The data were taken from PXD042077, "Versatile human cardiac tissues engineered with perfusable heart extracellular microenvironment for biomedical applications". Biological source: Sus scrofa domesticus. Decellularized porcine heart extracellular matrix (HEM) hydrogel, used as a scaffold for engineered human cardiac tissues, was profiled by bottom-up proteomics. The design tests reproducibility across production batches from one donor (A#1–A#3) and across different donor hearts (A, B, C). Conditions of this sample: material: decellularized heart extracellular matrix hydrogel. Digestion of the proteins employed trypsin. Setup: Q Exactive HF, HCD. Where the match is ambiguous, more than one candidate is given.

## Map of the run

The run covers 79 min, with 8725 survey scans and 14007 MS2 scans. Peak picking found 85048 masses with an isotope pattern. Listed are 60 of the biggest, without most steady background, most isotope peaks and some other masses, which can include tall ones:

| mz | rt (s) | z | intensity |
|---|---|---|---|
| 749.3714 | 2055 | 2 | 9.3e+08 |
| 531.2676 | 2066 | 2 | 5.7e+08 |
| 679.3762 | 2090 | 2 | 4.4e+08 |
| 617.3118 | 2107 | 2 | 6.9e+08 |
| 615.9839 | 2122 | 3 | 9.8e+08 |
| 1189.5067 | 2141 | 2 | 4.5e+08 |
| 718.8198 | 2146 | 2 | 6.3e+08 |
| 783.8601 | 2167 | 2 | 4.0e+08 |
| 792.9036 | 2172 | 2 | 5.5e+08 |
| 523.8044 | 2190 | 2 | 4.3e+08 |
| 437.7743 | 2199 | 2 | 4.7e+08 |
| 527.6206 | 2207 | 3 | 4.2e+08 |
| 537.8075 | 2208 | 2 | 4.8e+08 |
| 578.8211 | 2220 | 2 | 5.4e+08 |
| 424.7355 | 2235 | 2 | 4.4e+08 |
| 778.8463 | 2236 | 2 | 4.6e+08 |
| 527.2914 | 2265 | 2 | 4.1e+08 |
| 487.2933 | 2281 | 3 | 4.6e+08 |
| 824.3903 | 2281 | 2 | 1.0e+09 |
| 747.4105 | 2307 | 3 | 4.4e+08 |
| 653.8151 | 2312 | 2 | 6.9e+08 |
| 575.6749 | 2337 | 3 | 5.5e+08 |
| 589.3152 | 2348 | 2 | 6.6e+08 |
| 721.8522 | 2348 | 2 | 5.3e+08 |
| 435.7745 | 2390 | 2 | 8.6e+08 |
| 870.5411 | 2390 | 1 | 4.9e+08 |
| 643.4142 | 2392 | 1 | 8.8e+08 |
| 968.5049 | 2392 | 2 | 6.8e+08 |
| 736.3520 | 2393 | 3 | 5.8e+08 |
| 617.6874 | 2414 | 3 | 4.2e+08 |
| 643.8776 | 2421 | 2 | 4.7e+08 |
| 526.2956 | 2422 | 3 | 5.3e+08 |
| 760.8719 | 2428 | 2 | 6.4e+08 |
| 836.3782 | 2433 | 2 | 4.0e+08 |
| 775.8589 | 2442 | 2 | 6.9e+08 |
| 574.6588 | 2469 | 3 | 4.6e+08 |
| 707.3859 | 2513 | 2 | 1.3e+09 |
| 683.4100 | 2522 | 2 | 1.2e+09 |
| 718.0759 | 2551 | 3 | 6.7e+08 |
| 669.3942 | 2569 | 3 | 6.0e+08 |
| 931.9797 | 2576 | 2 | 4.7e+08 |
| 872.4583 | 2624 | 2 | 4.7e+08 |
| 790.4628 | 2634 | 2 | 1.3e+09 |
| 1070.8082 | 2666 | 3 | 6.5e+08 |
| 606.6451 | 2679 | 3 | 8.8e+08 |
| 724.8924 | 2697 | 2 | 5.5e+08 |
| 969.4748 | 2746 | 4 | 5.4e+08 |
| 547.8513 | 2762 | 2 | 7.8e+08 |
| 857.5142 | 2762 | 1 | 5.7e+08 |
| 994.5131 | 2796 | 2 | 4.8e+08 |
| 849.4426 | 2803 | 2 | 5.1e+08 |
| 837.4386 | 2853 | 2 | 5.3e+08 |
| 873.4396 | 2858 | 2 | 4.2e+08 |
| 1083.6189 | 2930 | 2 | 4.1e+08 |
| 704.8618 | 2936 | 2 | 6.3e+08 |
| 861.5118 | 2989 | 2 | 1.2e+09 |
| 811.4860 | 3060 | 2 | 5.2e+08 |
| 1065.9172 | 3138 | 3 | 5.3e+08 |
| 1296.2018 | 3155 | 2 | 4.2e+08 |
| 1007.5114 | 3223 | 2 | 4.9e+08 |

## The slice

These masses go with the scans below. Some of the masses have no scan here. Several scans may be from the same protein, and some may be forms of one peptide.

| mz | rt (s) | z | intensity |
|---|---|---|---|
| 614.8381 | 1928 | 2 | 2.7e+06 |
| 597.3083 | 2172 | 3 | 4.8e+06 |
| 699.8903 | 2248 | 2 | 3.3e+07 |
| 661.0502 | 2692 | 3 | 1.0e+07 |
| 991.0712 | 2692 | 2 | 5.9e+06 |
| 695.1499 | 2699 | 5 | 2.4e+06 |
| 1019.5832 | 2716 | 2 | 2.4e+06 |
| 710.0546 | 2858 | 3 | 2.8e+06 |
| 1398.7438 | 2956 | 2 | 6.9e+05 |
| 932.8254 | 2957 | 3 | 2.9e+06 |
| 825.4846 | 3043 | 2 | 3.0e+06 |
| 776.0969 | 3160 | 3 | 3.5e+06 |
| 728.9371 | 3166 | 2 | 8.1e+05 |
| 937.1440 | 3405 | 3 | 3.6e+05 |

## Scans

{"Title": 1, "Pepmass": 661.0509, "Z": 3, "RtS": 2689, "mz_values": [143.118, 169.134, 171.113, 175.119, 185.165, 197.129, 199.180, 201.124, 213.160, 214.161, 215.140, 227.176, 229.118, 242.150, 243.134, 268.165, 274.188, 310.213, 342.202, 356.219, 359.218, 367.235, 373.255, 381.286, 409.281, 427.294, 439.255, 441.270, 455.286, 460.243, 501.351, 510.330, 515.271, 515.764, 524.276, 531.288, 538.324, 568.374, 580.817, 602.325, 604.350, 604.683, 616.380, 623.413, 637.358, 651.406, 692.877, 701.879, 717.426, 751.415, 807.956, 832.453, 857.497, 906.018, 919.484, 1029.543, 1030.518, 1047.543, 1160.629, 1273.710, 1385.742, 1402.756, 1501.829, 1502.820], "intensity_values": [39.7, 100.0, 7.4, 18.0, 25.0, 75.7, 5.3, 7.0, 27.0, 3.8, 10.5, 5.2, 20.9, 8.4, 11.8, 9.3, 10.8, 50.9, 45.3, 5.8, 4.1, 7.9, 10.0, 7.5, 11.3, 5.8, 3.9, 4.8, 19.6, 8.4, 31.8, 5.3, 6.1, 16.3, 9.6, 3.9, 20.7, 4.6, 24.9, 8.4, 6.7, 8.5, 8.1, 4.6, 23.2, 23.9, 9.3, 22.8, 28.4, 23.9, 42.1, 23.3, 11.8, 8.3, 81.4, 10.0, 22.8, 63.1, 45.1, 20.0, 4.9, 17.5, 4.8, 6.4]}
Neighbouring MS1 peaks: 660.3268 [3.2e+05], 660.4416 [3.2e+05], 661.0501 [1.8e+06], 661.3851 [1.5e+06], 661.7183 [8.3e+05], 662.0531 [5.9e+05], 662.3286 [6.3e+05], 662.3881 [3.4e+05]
Interpretation: GLPVLVELLQSDTDKVVR (near certain, 99%)
Source protein: ARVCF delta catenin family member (ARVCF, A0A4X1UPB5)
Peak identities:
143.118  a2
169.134  int PV-CO
171.113  b2
175.119  y1
185.165  int VL-CO
197.129  int PV
199.180  int LL-CO
201.124  int VE-CO
213.160  int VL
215.140  int EL-CO
227.176  int LL
229.118  int VE
242.150  int LQ
243.134  int EL
268.165  b3
274.188  y2
310.213  int LPV
342.202  int LVE
356.219  int ELL
359.218  y6²⁺
367.235  b4
373.255  y3
409.281  int PVLV
441.270  int VLVE
455.286  int LVEL
460.243  y8²⁺
501.351  y4
515.271  y9-H2O²⁺
515.764  y9-NH3²⁺
524.276  y9²⁺
538.324  int PVLVE
580.817  y10²⁺
604.350  y16³⁺
604.683  y16³⁺ 13C
616.380  y5
637.358  y11²⁺
651.406  int PVLVEL
692.877  y12-H2O²⁺
701.879  y12²⁺
717.426  y6
751.415  y13²⁺
807.956  y14²⁺
832.453  y7
857.497  y15²⁺
906.018  y16²⁺
919.484  y8
1029.543  y9-H2O
1030.518  y9-NH3
1047.543  y9
1160.629  y10
1273.710  y11
1402.756  y12
1501.829  y13
1502.820  y13 13C

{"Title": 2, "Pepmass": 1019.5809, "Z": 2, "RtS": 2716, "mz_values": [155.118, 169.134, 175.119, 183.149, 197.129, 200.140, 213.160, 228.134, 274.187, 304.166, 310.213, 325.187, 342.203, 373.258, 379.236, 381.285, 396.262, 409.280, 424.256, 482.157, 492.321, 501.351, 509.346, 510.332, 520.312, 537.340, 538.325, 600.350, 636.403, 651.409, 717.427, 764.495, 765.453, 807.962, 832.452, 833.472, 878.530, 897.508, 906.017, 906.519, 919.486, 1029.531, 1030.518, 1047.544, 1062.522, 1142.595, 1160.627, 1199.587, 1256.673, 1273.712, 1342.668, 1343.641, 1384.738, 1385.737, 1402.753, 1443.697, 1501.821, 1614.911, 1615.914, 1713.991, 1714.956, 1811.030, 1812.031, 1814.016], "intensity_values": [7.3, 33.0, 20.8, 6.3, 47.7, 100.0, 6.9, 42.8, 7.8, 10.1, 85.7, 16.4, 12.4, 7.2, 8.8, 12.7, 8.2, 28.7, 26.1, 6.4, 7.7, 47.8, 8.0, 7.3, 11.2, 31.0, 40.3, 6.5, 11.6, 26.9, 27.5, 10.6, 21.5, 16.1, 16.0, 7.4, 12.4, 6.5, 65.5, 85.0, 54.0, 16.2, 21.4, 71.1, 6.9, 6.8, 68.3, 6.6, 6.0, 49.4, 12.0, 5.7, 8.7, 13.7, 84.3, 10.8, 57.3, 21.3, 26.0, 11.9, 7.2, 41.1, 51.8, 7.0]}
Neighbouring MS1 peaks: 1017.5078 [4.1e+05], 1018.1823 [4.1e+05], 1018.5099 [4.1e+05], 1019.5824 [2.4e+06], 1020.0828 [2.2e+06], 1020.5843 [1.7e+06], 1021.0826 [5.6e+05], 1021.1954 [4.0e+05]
Relative to scan 1, this peptide measures about 57.02 Da heavier. Recurring here: scan 1's y8, y9, y10, y11, y12, y13, y14²⁺ and y16²⁺. Shifted by that mass: that scan's b2 to 228.134, b3 to 325.187, b4 to 424.256.
Interpretation: (+57.02)-GLPVLVELLQSDTDKVVR (likely, 70%) / another sequence or form (long shot, 30%)
Source protein: ARVCF delta catenin family member (ARVCF, A0A4X1UPB5), if the peptide is right
Peak identities:
169.134  int PV-CO
175.119  y1
197.129  int PV
200.140  a2
213.160  int VL
228.134  b2
274.187  y2
310.213  int LPV
325.187  b3
342.203  int LVE
373.258  y3
396.262  a4
409.280  int PVLV
424.256  b4
501.351  y4
509.346  a5
537.340  b5
538.325  int PVLVE
636.403  b6
651.409  int PVLVEL
717.427  y6
765.453  b7
807.962  y14²⁺
832.452  y7
878.530  b8
897.508  y16-NH3²⁺
906.017  y16²⁺
906.519  y16²⁺ 13C
919.486  y8
1029.531  y9-H2O
1030.518  y9-NH3
1047.544  y9
1160.627  y10
1273.712  y11
1384.738  y12-H2O
1385.737  y12-NH3
1402.753  y12
1501.821  y13
1614.911  y14
1615.914  y14 13C
1713.991  y15
1811.030  y16
1812.031  y16 13C

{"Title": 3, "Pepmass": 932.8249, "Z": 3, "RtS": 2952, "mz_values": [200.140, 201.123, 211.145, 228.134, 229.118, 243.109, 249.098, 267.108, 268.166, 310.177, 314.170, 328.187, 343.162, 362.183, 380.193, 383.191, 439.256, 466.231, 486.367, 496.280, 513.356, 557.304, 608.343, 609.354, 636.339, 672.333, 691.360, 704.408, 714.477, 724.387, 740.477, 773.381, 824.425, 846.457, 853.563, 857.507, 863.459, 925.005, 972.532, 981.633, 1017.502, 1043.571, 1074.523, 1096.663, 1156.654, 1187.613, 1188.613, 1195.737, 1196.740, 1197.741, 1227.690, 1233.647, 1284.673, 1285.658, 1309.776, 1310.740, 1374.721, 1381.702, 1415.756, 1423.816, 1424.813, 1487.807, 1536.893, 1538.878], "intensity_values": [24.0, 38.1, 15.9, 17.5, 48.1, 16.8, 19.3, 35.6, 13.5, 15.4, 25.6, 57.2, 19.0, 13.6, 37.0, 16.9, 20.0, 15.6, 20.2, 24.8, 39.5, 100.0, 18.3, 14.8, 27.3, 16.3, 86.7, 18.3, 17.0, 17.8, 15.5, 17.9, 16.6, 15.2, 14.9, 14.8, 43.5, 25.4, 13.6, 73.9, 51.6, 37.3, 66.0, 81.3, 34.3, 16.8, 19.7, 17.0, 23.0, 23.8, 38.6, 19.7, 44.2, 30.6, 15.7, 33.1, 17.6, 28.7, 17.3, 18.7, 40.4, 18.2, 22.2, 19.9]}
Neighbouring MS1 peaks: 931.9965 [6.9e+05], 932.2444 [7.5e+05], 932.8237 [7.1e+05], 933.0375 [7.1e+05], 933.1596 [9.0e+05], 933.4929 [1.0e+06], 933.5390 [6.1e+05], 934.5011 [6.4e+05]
Interpretation: QVPVGPDGLPLLDGGPPLGPFTDGPLDR (very likely, 90%)
Source protein: ARVCF delta catenin family member (ARVCF, A0A4X1UPB5)
Peak identities:
200.140  a2
228.134  b2
268.166  int GLP
343.162  int LDGG
383.191  int PDGL
439.256  int PLLD
466.231  int PVGPD
496.280  int PLLDG
557.304  y5
672.333  y6
691.360  y13²⁺
773.381  y7
863.459  b9
1017.502  y9
1074.523  y10
1187.613  y11
1188.613  y11 13C
1381.702  y13
1415.756  b15

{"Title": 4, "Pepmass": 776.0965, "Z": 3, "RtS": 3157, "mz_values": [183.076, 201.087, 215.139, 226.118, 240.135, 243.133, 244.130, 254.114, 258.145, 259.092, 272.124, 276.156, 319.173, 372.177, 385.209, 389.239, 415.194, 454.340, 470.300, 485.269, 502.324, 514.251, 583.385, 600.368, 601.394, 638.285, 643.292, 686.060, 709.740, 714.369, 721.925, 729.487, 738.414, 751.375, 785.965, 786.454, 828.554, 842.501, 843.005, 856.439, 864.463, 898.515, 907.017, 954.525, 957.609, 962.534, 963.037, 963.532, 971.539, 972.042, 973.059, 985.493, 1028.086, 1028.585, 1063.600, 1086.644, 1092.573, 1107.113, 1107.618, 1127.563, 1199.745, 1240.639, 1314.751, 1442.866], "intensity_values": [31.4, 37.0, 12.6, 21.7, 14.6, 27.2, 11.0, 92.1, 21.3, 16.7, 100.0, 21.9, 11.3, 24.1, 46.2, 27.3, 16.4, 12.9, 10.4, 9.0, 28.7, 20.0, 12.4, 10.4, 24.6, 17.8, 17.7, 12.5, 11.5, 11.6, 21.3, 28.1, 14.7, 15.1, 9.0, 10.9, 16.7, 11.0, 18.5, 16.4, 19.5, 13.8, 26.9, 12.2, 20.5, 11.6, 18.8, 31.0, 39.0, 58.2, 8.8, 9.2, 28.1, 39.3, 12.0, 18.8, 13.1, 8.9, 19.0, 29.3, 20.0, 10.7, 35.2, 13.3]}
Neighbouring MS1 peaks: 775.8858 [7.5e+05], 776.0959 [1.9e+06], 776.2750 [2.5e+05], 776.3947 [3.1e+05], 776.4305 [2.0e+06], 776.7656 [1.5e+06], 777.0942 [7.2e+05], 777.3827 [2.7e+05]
Interpretation: (+42.01)-ASALEELQKDLEEVKVLLEK (near certain, 99%)
Source protein: Calcyclin-binding protein (CACYBP, A0A8D1YT08)
Peak identities:
183.076  b2-H2O
201.087  b2
215.139  int LE-CO
243.133  int LE
244.130  a3
254.114  b3-H2O
258.145  y2-H2O
259.092  int EE
272.124  b3
276.156  y2
372.177  int LEE
385.209  b4
389.239  y3
454.340  int KVLL
470.300  y8-H2O²⁺
485.269  int LQKD
502.324  y4
514.251  b5
583.385  y5-H2O
600.368  y10²⁺
601.394  y5
643.292  b6
721.925  y12²⁺
729.487  y6
738.414  y19³⁺
785.965  y13²⁺
828.554  y7
842.501  y14²⁺
843.005  y14²⁺ 13C
898.515  y15-NH3²⁺
907.017  y15²⁺
957.609  y8
962.534  y16-H2O²⁺
963.037  y16-NH3²⁺
963.532  y16-NH3²⁺ 13C
971.539  y16²⁺
972.042  y16²⁺ 13C
1028.086  y17²⁺
1028.585  y17²⁺ 13C
1063.600  y18²⁺
1086.644  y9
1107.113  y19²⁺
1107.618  y19²⁺ 13C
1127.563  b10
1199.745  y10
1240.639  b11
1314.751  y11
1442.866  y12

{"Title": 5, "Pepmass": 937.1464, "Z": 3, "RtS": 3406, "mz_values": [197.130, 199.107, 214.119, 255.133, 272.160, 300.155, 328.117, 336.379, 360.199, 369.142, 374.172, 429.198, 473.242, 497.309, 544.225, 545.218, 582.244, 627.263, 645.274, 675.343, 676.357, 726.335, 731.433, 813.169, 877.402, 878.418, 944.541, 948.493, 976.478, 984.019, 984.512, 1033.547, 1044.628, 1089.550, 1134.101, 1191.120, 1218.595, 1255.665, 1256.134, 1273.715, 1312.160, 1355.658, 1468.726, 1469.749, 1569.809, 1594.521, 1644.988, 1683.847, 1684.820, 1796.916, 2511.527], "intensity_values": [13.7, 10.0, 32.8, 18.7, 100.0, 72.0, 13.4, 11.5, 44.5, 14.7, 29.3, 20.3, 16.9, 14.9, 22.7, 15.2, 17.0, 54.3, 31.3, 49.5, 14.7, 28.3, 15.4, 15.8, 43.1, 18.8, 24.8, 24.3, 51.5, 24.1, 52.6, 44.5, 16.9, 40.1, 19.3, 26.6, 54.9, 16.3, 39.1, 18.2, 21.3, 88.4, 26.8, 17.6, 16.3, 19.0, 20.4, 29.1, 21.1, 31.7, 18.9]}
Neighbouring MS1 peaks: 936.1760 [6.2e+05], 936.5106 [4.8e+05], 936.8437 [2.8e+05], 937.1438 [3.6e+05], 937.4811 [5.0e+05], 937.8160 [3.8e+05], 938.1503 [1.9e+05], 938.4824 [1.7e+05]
Interpretation: (+57.02)-LEEDTVVAVLNTIHEIVSDSLDNAR (likely, 70%) / another sequence or form (long shot, 30%)
Source protein: ARVCF delta catenin family member (ARVCF, A0A4X1UPB5), if the peptide is right
Peak identities:
272.160  a2
300.155  b2
360.199  y3
429.198  b3
544.225  b4
627.263  b5-H2O
645.274  b5
675.343  y6
726.335  b6-H2O
877.402  y8
948.493  y17²⁺
976.478  y9
984.019  y18²⁺
984.512  y18²⁺ 13C
1033.547  y19²⁺
1089.550  y10
1191.120  y22²⁺
1218.595  y11
1355.658  y12
1468.726  y13
1683.847  y15
1796.916  y16

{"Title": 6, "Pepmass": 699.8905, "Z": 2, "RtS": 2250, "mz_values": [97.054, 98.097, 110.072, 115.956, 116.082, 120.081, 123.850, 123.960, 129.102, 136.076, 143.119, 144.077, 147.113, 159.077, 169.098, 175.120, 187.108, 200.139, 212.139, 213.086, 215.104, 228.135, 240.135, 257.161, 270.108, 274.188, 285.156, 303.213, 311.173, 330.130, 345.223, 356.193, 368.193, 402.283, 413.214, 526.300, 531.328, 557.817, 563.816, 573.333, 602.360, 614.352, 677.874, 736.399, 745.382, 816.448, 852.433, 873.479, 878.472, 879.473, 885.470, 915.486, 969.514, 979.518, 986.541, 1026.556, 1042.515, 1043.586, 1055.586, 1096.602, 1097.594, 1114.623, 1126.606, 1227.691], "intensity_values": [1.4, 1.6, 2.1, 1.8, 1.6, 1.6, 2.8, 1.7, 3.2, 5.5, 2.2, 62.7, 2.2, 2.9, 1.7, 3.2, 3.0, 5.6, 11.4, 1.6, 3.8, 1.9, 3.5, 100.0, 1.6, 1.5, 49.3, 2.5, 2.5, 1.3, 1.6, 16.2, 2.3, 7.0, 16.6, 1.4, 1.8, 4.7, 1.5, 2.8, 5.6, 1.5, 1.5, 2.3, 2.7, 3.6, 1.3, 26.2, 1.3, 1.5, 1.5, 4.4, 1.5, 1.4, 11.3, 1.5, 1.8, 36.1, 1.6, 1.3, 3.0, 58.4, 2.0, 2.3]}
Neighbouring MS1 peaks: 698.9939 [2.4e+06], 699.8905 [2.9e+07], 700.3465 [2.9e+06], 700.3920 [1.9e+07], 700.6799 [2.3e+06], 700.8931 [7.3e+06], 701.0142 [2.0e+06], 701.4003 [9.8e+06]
Interpretation: LGGGALGDVGKALDR (likely, 80%) / LGGGAGLDVGKALDR (long shot, 5%)
Two adjacent residues could be the other way round.
Source protein: Ubiquitin-ribosomal protein eS31 fusion protein (RPS27A, A0A4X1W6H9), if the peptide is right
Peak identities for the first candidate:
143.119  a2
175.120  y1
187.108  int DV-CO
200.139  a3
215.104  int DV
228.135  b3
257.161  a4
285.156  b4
356.193  b5
526.300  b7
557.817  y11²⁺
602.360  y5
873.479  y8
979.518  b12-NH3
1026.556  y10-NH3
1043.586  y10
1096.602  y11-H2O
1097.594  y11-NH3
1114.623  y11

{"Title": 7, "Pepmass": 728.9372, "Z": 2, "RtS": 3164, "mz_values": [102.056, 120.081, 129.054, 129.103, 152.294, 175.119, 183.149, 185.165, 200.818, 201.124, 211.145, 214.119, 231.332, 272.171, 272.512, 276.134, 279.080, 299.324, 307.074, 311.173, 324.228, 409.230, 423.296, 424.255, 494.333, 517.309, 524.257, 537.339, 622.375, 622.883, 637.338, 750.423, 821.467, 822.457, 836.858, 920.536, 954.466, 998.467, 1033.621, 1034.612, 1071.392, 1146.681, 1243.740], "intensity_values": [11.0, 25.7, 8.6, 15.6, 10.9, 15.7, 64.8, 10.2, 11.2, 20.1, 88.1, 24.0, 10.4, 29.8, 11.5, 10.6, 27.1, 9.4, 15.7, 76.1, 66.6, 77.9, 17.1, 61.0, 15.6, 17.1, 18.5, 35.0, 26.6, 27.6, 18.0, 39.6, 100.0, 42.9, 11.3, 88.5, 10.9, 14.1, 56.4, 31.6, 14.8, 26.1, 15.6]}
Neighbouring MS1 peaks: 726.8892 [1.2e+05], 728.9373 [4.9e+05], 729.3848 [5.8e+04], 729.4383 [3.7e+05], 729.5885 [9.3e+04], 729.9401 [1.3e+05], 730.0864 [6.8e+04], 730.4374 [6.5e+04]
Interpretation: (+43.01)-GLPLLVALLDHPR (very likely, 90%)
Source protein: ARVCF delta catenin family member (ARVCF, A0A4X1UPB5)
Peak identities:
175.119  y1
183.149  int LP-CO
211.145  int LP
214.119  b2
272.171  y2
311.173  b3
324.228  int LPL
409.230  y3
423.296  int PLLV
424.255  b4
494.333  int PLLVA
517.309  y9²⁺
524.257  y4
537.339  b5
622.375  y11²⁺
637.338  y5
750.423  y6
821.467  y7
920.536  y8
1033.621  y9
1146.681  y10
1243.740  y11

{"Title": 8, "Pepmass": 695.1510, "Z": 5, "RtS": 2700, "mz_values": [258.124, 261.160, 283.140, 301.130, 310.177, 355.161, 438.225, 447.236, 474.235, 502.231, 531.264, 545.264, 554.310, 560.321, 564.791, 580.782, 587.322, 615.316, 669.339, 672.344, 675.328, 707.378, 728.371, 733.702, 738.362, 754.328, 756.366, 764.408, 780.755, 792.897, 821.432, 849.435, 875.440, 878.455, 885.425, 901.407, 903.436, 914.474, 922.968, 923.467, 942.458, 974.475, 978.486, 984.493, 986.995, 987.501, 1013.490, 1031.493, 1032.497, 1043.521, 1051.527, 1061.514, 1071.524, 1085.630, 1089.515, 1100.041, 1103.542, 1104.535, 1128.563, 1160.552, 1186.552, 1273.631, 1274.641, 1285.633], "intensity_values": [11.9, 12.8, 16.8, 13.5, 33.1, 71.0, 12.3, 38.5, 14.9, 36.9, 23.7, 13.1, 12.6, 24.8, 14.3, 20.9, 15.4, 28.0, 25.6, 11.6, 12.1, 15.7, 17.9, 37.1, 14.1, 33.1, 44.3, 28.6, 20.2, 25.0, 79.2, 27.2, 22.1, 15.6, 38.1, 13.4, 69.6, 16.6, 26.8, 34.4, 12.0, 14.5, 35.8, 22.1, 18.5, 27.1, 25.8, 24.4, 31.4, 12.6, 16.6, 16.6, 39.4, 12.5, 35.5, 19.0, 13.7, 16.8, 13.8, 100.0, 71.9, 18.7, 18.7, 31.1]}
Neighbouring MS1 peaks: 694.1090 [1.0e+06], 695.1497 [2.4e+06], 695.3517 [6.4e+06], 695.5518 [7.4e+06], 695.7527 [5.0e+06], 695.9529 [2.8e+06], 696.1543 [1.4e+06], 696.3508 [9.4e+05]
Interpretation: unassigned

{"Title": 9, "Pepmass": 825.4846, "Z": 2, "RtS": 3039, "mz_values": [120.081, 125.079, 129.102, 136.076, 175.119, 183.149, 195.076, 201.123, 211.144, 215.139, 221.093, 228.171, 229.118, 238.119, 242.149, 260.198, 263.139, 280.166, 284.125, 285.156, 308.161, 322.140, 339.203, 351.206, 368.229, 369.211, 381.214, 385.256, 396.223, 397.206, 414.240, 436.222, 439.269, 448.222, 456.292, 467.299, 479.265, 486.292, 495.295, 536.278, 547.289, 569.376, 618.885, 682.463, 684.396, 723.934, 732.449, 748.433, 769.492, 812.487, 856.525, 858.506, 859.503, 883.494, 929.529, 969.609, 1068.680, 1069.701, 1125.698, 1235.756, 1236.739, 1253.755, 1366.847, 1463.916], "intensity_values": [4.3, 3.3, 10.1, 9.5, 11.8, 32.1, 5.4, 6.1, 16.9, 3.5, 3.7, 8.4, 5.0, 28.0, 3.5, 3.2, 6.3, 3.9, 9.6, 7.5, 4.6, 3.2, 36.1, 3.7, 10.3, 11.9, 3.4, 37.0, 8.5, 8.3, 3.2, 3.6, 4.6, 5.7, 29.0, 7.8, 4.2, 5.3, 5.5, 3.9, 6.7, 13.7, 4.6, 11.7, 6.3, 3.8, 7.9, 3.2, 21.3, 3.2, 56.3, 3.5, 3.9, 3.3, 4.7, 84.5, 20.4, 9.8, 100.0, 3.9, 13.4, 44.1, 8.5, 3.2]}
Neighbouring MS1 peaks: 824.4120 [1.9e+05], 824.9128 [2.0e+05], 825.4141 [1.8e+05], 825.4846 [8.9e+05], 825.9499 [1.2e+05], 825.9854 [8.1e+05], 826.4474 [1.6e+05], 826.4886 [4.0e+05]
Interpretation: no peptide assigned

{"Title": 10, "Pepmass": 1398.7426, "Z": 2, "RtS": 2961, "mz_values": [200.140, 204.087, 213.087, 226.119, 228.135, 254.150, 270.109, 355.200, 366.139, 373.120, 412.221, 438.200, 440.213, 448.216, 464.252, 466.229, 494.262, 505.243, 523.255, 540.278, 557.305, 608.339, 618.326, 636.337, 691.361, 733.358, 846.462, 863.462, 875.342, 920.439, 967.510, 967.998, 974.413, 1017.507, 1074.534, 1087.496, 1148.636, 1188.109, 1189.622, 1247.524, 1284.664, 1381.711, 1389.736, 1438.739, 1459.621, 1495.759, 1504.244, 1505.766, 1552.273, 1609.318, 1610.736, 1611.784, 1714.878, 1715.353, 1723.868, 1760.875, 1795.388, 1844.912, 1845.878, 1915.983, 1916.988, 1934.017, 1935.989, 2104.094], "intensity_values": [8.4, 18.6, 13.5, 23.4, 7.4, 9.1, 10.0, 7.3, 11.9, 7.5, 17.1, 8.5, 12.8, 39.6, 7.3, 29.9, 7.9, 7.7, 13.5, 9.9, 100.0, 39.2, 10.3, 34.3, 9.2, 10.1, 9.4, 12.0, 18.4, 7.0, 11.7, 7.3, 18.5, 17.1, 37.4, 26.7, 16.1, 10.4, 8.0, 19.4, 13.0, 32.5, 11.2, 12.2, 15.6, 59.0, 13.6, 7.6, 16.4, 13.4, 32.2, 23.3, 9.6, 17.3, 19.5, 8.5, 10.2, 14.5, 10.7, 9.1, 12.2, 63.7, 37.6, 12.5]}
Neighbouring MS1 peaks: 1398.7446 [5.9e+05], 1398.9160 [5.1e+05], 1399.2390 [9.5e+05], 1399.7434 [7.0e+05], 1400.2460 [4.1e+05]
The same neutral mass as scan 3, at another charge and at about the same time. Recurring here: that scan's b2, b9, y5, y9, y10 and y13.
Interpretation: QVPVGPDGLPLLDGGPPLGPFTDGPLDR (very likely, 90%)
Source protein: ARVCF delta catenin family member (ARVCF, A0A4X1UPB5)
Peak identities:
200.140  a2
213.087  int PD
228.135  b2
254.150  int PVG
270.109  int GPD
464.252  b5-NH3
466.229  int PVGPD
523.255  int PVGPDG
540.278  y5-NH3
557.305  y5
733.358  b8-NH3
863.462  b9
920.439  y8
967.510  y19²⁺
1017.507  y9
1074.534  y10
1284.664  y12
1381.711  y13
1389.736  precursor-H2O²⁺
1438.739  y14
1495.759  y15
1723.868  y17
1915.983  y19-H2O
1916.988  y19-NH3
1934.017  y19
2104.094  y21

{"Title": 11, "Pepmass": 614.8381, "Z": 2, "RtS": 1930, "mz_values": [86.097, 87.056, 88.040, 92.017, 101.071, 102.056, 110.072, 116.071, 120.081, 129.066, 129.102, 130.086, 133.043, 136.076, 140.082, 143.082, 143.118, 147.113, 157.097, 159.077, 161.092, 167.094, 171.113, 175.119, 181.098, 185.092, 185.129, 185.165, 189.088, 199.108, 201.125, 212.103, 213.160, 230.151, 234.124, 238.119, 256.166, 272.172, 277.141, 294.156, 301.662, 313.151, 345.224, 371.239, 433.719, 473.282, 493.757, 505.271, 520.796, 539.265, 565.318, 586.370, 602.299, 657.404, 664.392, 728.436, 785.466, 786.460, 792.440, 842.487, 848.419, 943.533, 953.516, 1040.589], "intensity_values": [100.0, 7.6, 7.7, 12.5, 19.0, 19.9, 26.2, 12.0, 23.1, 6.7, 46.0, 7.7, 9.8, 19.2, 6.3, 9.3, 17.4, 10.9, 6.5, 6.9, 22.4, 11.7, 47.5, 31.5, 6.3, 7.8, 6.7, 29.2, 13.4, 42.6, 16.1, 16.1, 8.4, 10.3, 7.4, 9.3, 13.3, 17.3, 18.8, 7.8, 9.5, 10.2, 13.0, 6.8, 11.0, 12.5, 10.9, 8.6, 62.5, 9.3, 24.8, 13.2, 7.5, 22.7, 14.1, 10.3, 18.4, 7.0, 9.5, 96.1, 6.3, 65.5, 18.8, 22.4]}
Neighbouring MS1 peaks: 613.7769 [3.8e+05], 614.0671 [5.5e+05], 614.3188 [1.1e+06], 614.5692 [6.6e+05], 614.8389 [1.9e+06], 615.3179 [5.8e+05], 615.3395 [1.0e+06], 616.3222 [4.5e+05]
Interpretation: TSPTGGAALQGLR (near certain, 99%)
Source protein: Latent-transforming growth factor beta-binding protein 1 (LTBP1, A0A8D1U1W6)
Peak identities:
86.097  immonium L/I
101.071  immonium Q
129.066  int GA
143.082  int AA
143.118  int GL-CO
157.097  int SP-CO
159.077  int TG
161.092  a2
171.113  int GL
175.119  y1
181.098  int PT-H2O
185.092  int SP
185.129  int AL
189.088  b2
199.108  int PT
256.166  int AAL
313.151  int PTGG
345.224  y3
473.282  y4
520.796  y11²⁺
586.370  y5
657.404  y6
728.436  y7
785.466  y8
842.487  y9
943.533  y10
1040.589  y11

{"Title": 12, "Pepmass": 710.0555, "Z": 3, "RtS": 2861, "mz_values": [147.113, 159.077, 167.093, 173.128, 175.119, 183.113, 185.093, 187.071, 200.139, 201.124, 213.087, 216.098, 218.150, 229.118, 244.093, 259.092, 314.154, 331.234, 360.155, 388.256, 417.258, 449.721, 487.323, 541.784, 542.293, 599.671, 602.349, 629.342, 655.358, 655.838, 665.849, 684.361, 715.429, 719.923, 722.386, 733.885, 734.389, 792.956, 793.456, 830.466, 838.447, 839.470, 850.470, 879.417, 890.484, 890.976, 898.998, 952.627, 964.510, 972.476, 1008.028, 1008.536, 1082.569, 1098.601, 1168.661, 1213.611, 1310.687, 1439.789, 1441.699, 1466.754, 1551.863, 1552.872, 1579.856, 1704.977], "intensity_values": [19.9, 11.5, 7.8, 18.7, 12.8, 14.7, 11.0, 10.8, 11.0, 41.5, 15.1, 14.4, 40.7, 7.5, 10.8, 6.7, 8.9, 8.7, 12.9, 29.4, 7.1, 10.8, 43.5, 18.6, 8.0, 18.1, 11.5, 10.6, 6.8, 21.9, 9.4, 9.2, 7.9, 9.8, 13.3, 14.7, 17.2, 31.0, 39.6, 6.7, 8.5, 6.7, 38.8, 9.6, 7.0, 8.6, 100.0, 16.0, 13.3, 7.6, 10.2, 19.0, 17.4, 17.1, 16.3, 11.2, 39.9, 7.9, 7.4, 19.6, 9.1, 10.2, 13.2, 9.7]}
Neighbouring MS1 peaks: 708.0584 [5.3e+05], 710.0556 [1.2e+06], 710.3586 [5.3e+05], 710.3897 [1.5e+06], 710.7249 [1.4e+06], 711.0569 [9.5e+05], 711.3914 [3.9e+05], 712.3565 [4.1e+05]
Interpretation: LSMPDFLRPLQDLDVGLAK (near certain, 99%)
Source protein: non-specific serine/threonine protein kinase (SPEG, A0A8D0NHJ2)
Peak identities:
147.113  y1
173.128  a2
183.113  b2-H2O
185.093  int PD-CO
200.139  y2-H2O
201.124  b2
213.087  int PD
216.098  int QD-CO
218.150  y2
229.118  int DL
244.093  int QD
314.154  b3-H2O
331.234  y3
360.155  int PDF
388.256  y4
417.258  int FLR
487.323  y5
599.671  y16³⁺
602.349  y6
629.342  int PDFLR
715.429  y7
792.956  y14²⁺
793.456  y14²⁺ 13C
830.466  y8
850.470  y15²⁺
890.484  y16-NH3²⁺
898.998  y16²⁺
964.510  y17²⁺
1008.028  y18²⁺
1008.536  y18²⁺ 13C
1168.661  y11

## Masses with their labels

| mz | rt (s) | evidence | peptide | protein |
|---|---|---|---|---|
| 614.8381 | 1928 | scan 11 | TSPTGGAALQGLR | LTBP1 |
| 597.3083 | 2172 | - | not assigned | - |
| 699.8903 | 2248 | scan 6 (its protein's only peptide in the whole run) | LGGGALGDVGKALDR (uncertain) | RPS27A, if the peptide is right (rests on one peptide) |
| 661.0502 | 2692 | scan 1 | GLPVLVELLQSDTDKVVR | ARVCF |
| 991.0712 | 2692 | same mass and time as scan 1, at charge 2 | GLPVLVELLQSDTDKVVR | ARVCF |
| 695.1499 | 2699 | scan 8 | not assigned | - |
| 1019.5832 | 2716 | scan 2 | (+57.02)-GLPVLVELLQSDTDKVVR (uncertain) | ARVCF, if the peptide is right |
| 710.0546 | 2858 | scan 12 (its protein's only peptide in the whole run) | LSMPDFLRPLQDLDVGLAK | SPEG (rests on one peptide) |
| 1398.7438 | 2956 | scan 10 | QVPVGPDGLPLLDGGPPLGPFTDGPLDR | ARVCF |
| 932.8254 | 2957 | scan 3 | QVPVGPDGLPLLDGGPPLGPFTDGPLDR | ARVCF |
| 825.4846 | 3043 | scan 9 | not assigned | - |
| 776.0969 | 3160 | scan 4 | (+42.01)-ASALEELQKDLEEVKVLLEK | CACYBP |
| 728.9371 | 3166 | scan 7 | (+43.01)-GLPLLVALLDHPR | ARVCF |
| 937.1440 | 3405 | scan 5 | (+57.02)-LEEDTVVAVLNTIHEIVSDSLDNAR (uncertain) | ARVCF, if the peptide is right |

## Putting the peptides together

- Scans 1, 3, 7 and 10: 3 peptides of ARVCF delta catenin family member (ARVCF, A0A4X1UPB5). These scans cover residues 138-165, 399-411 and 708-725 of its 961 residues. Scans 2 and 5 may belong here too.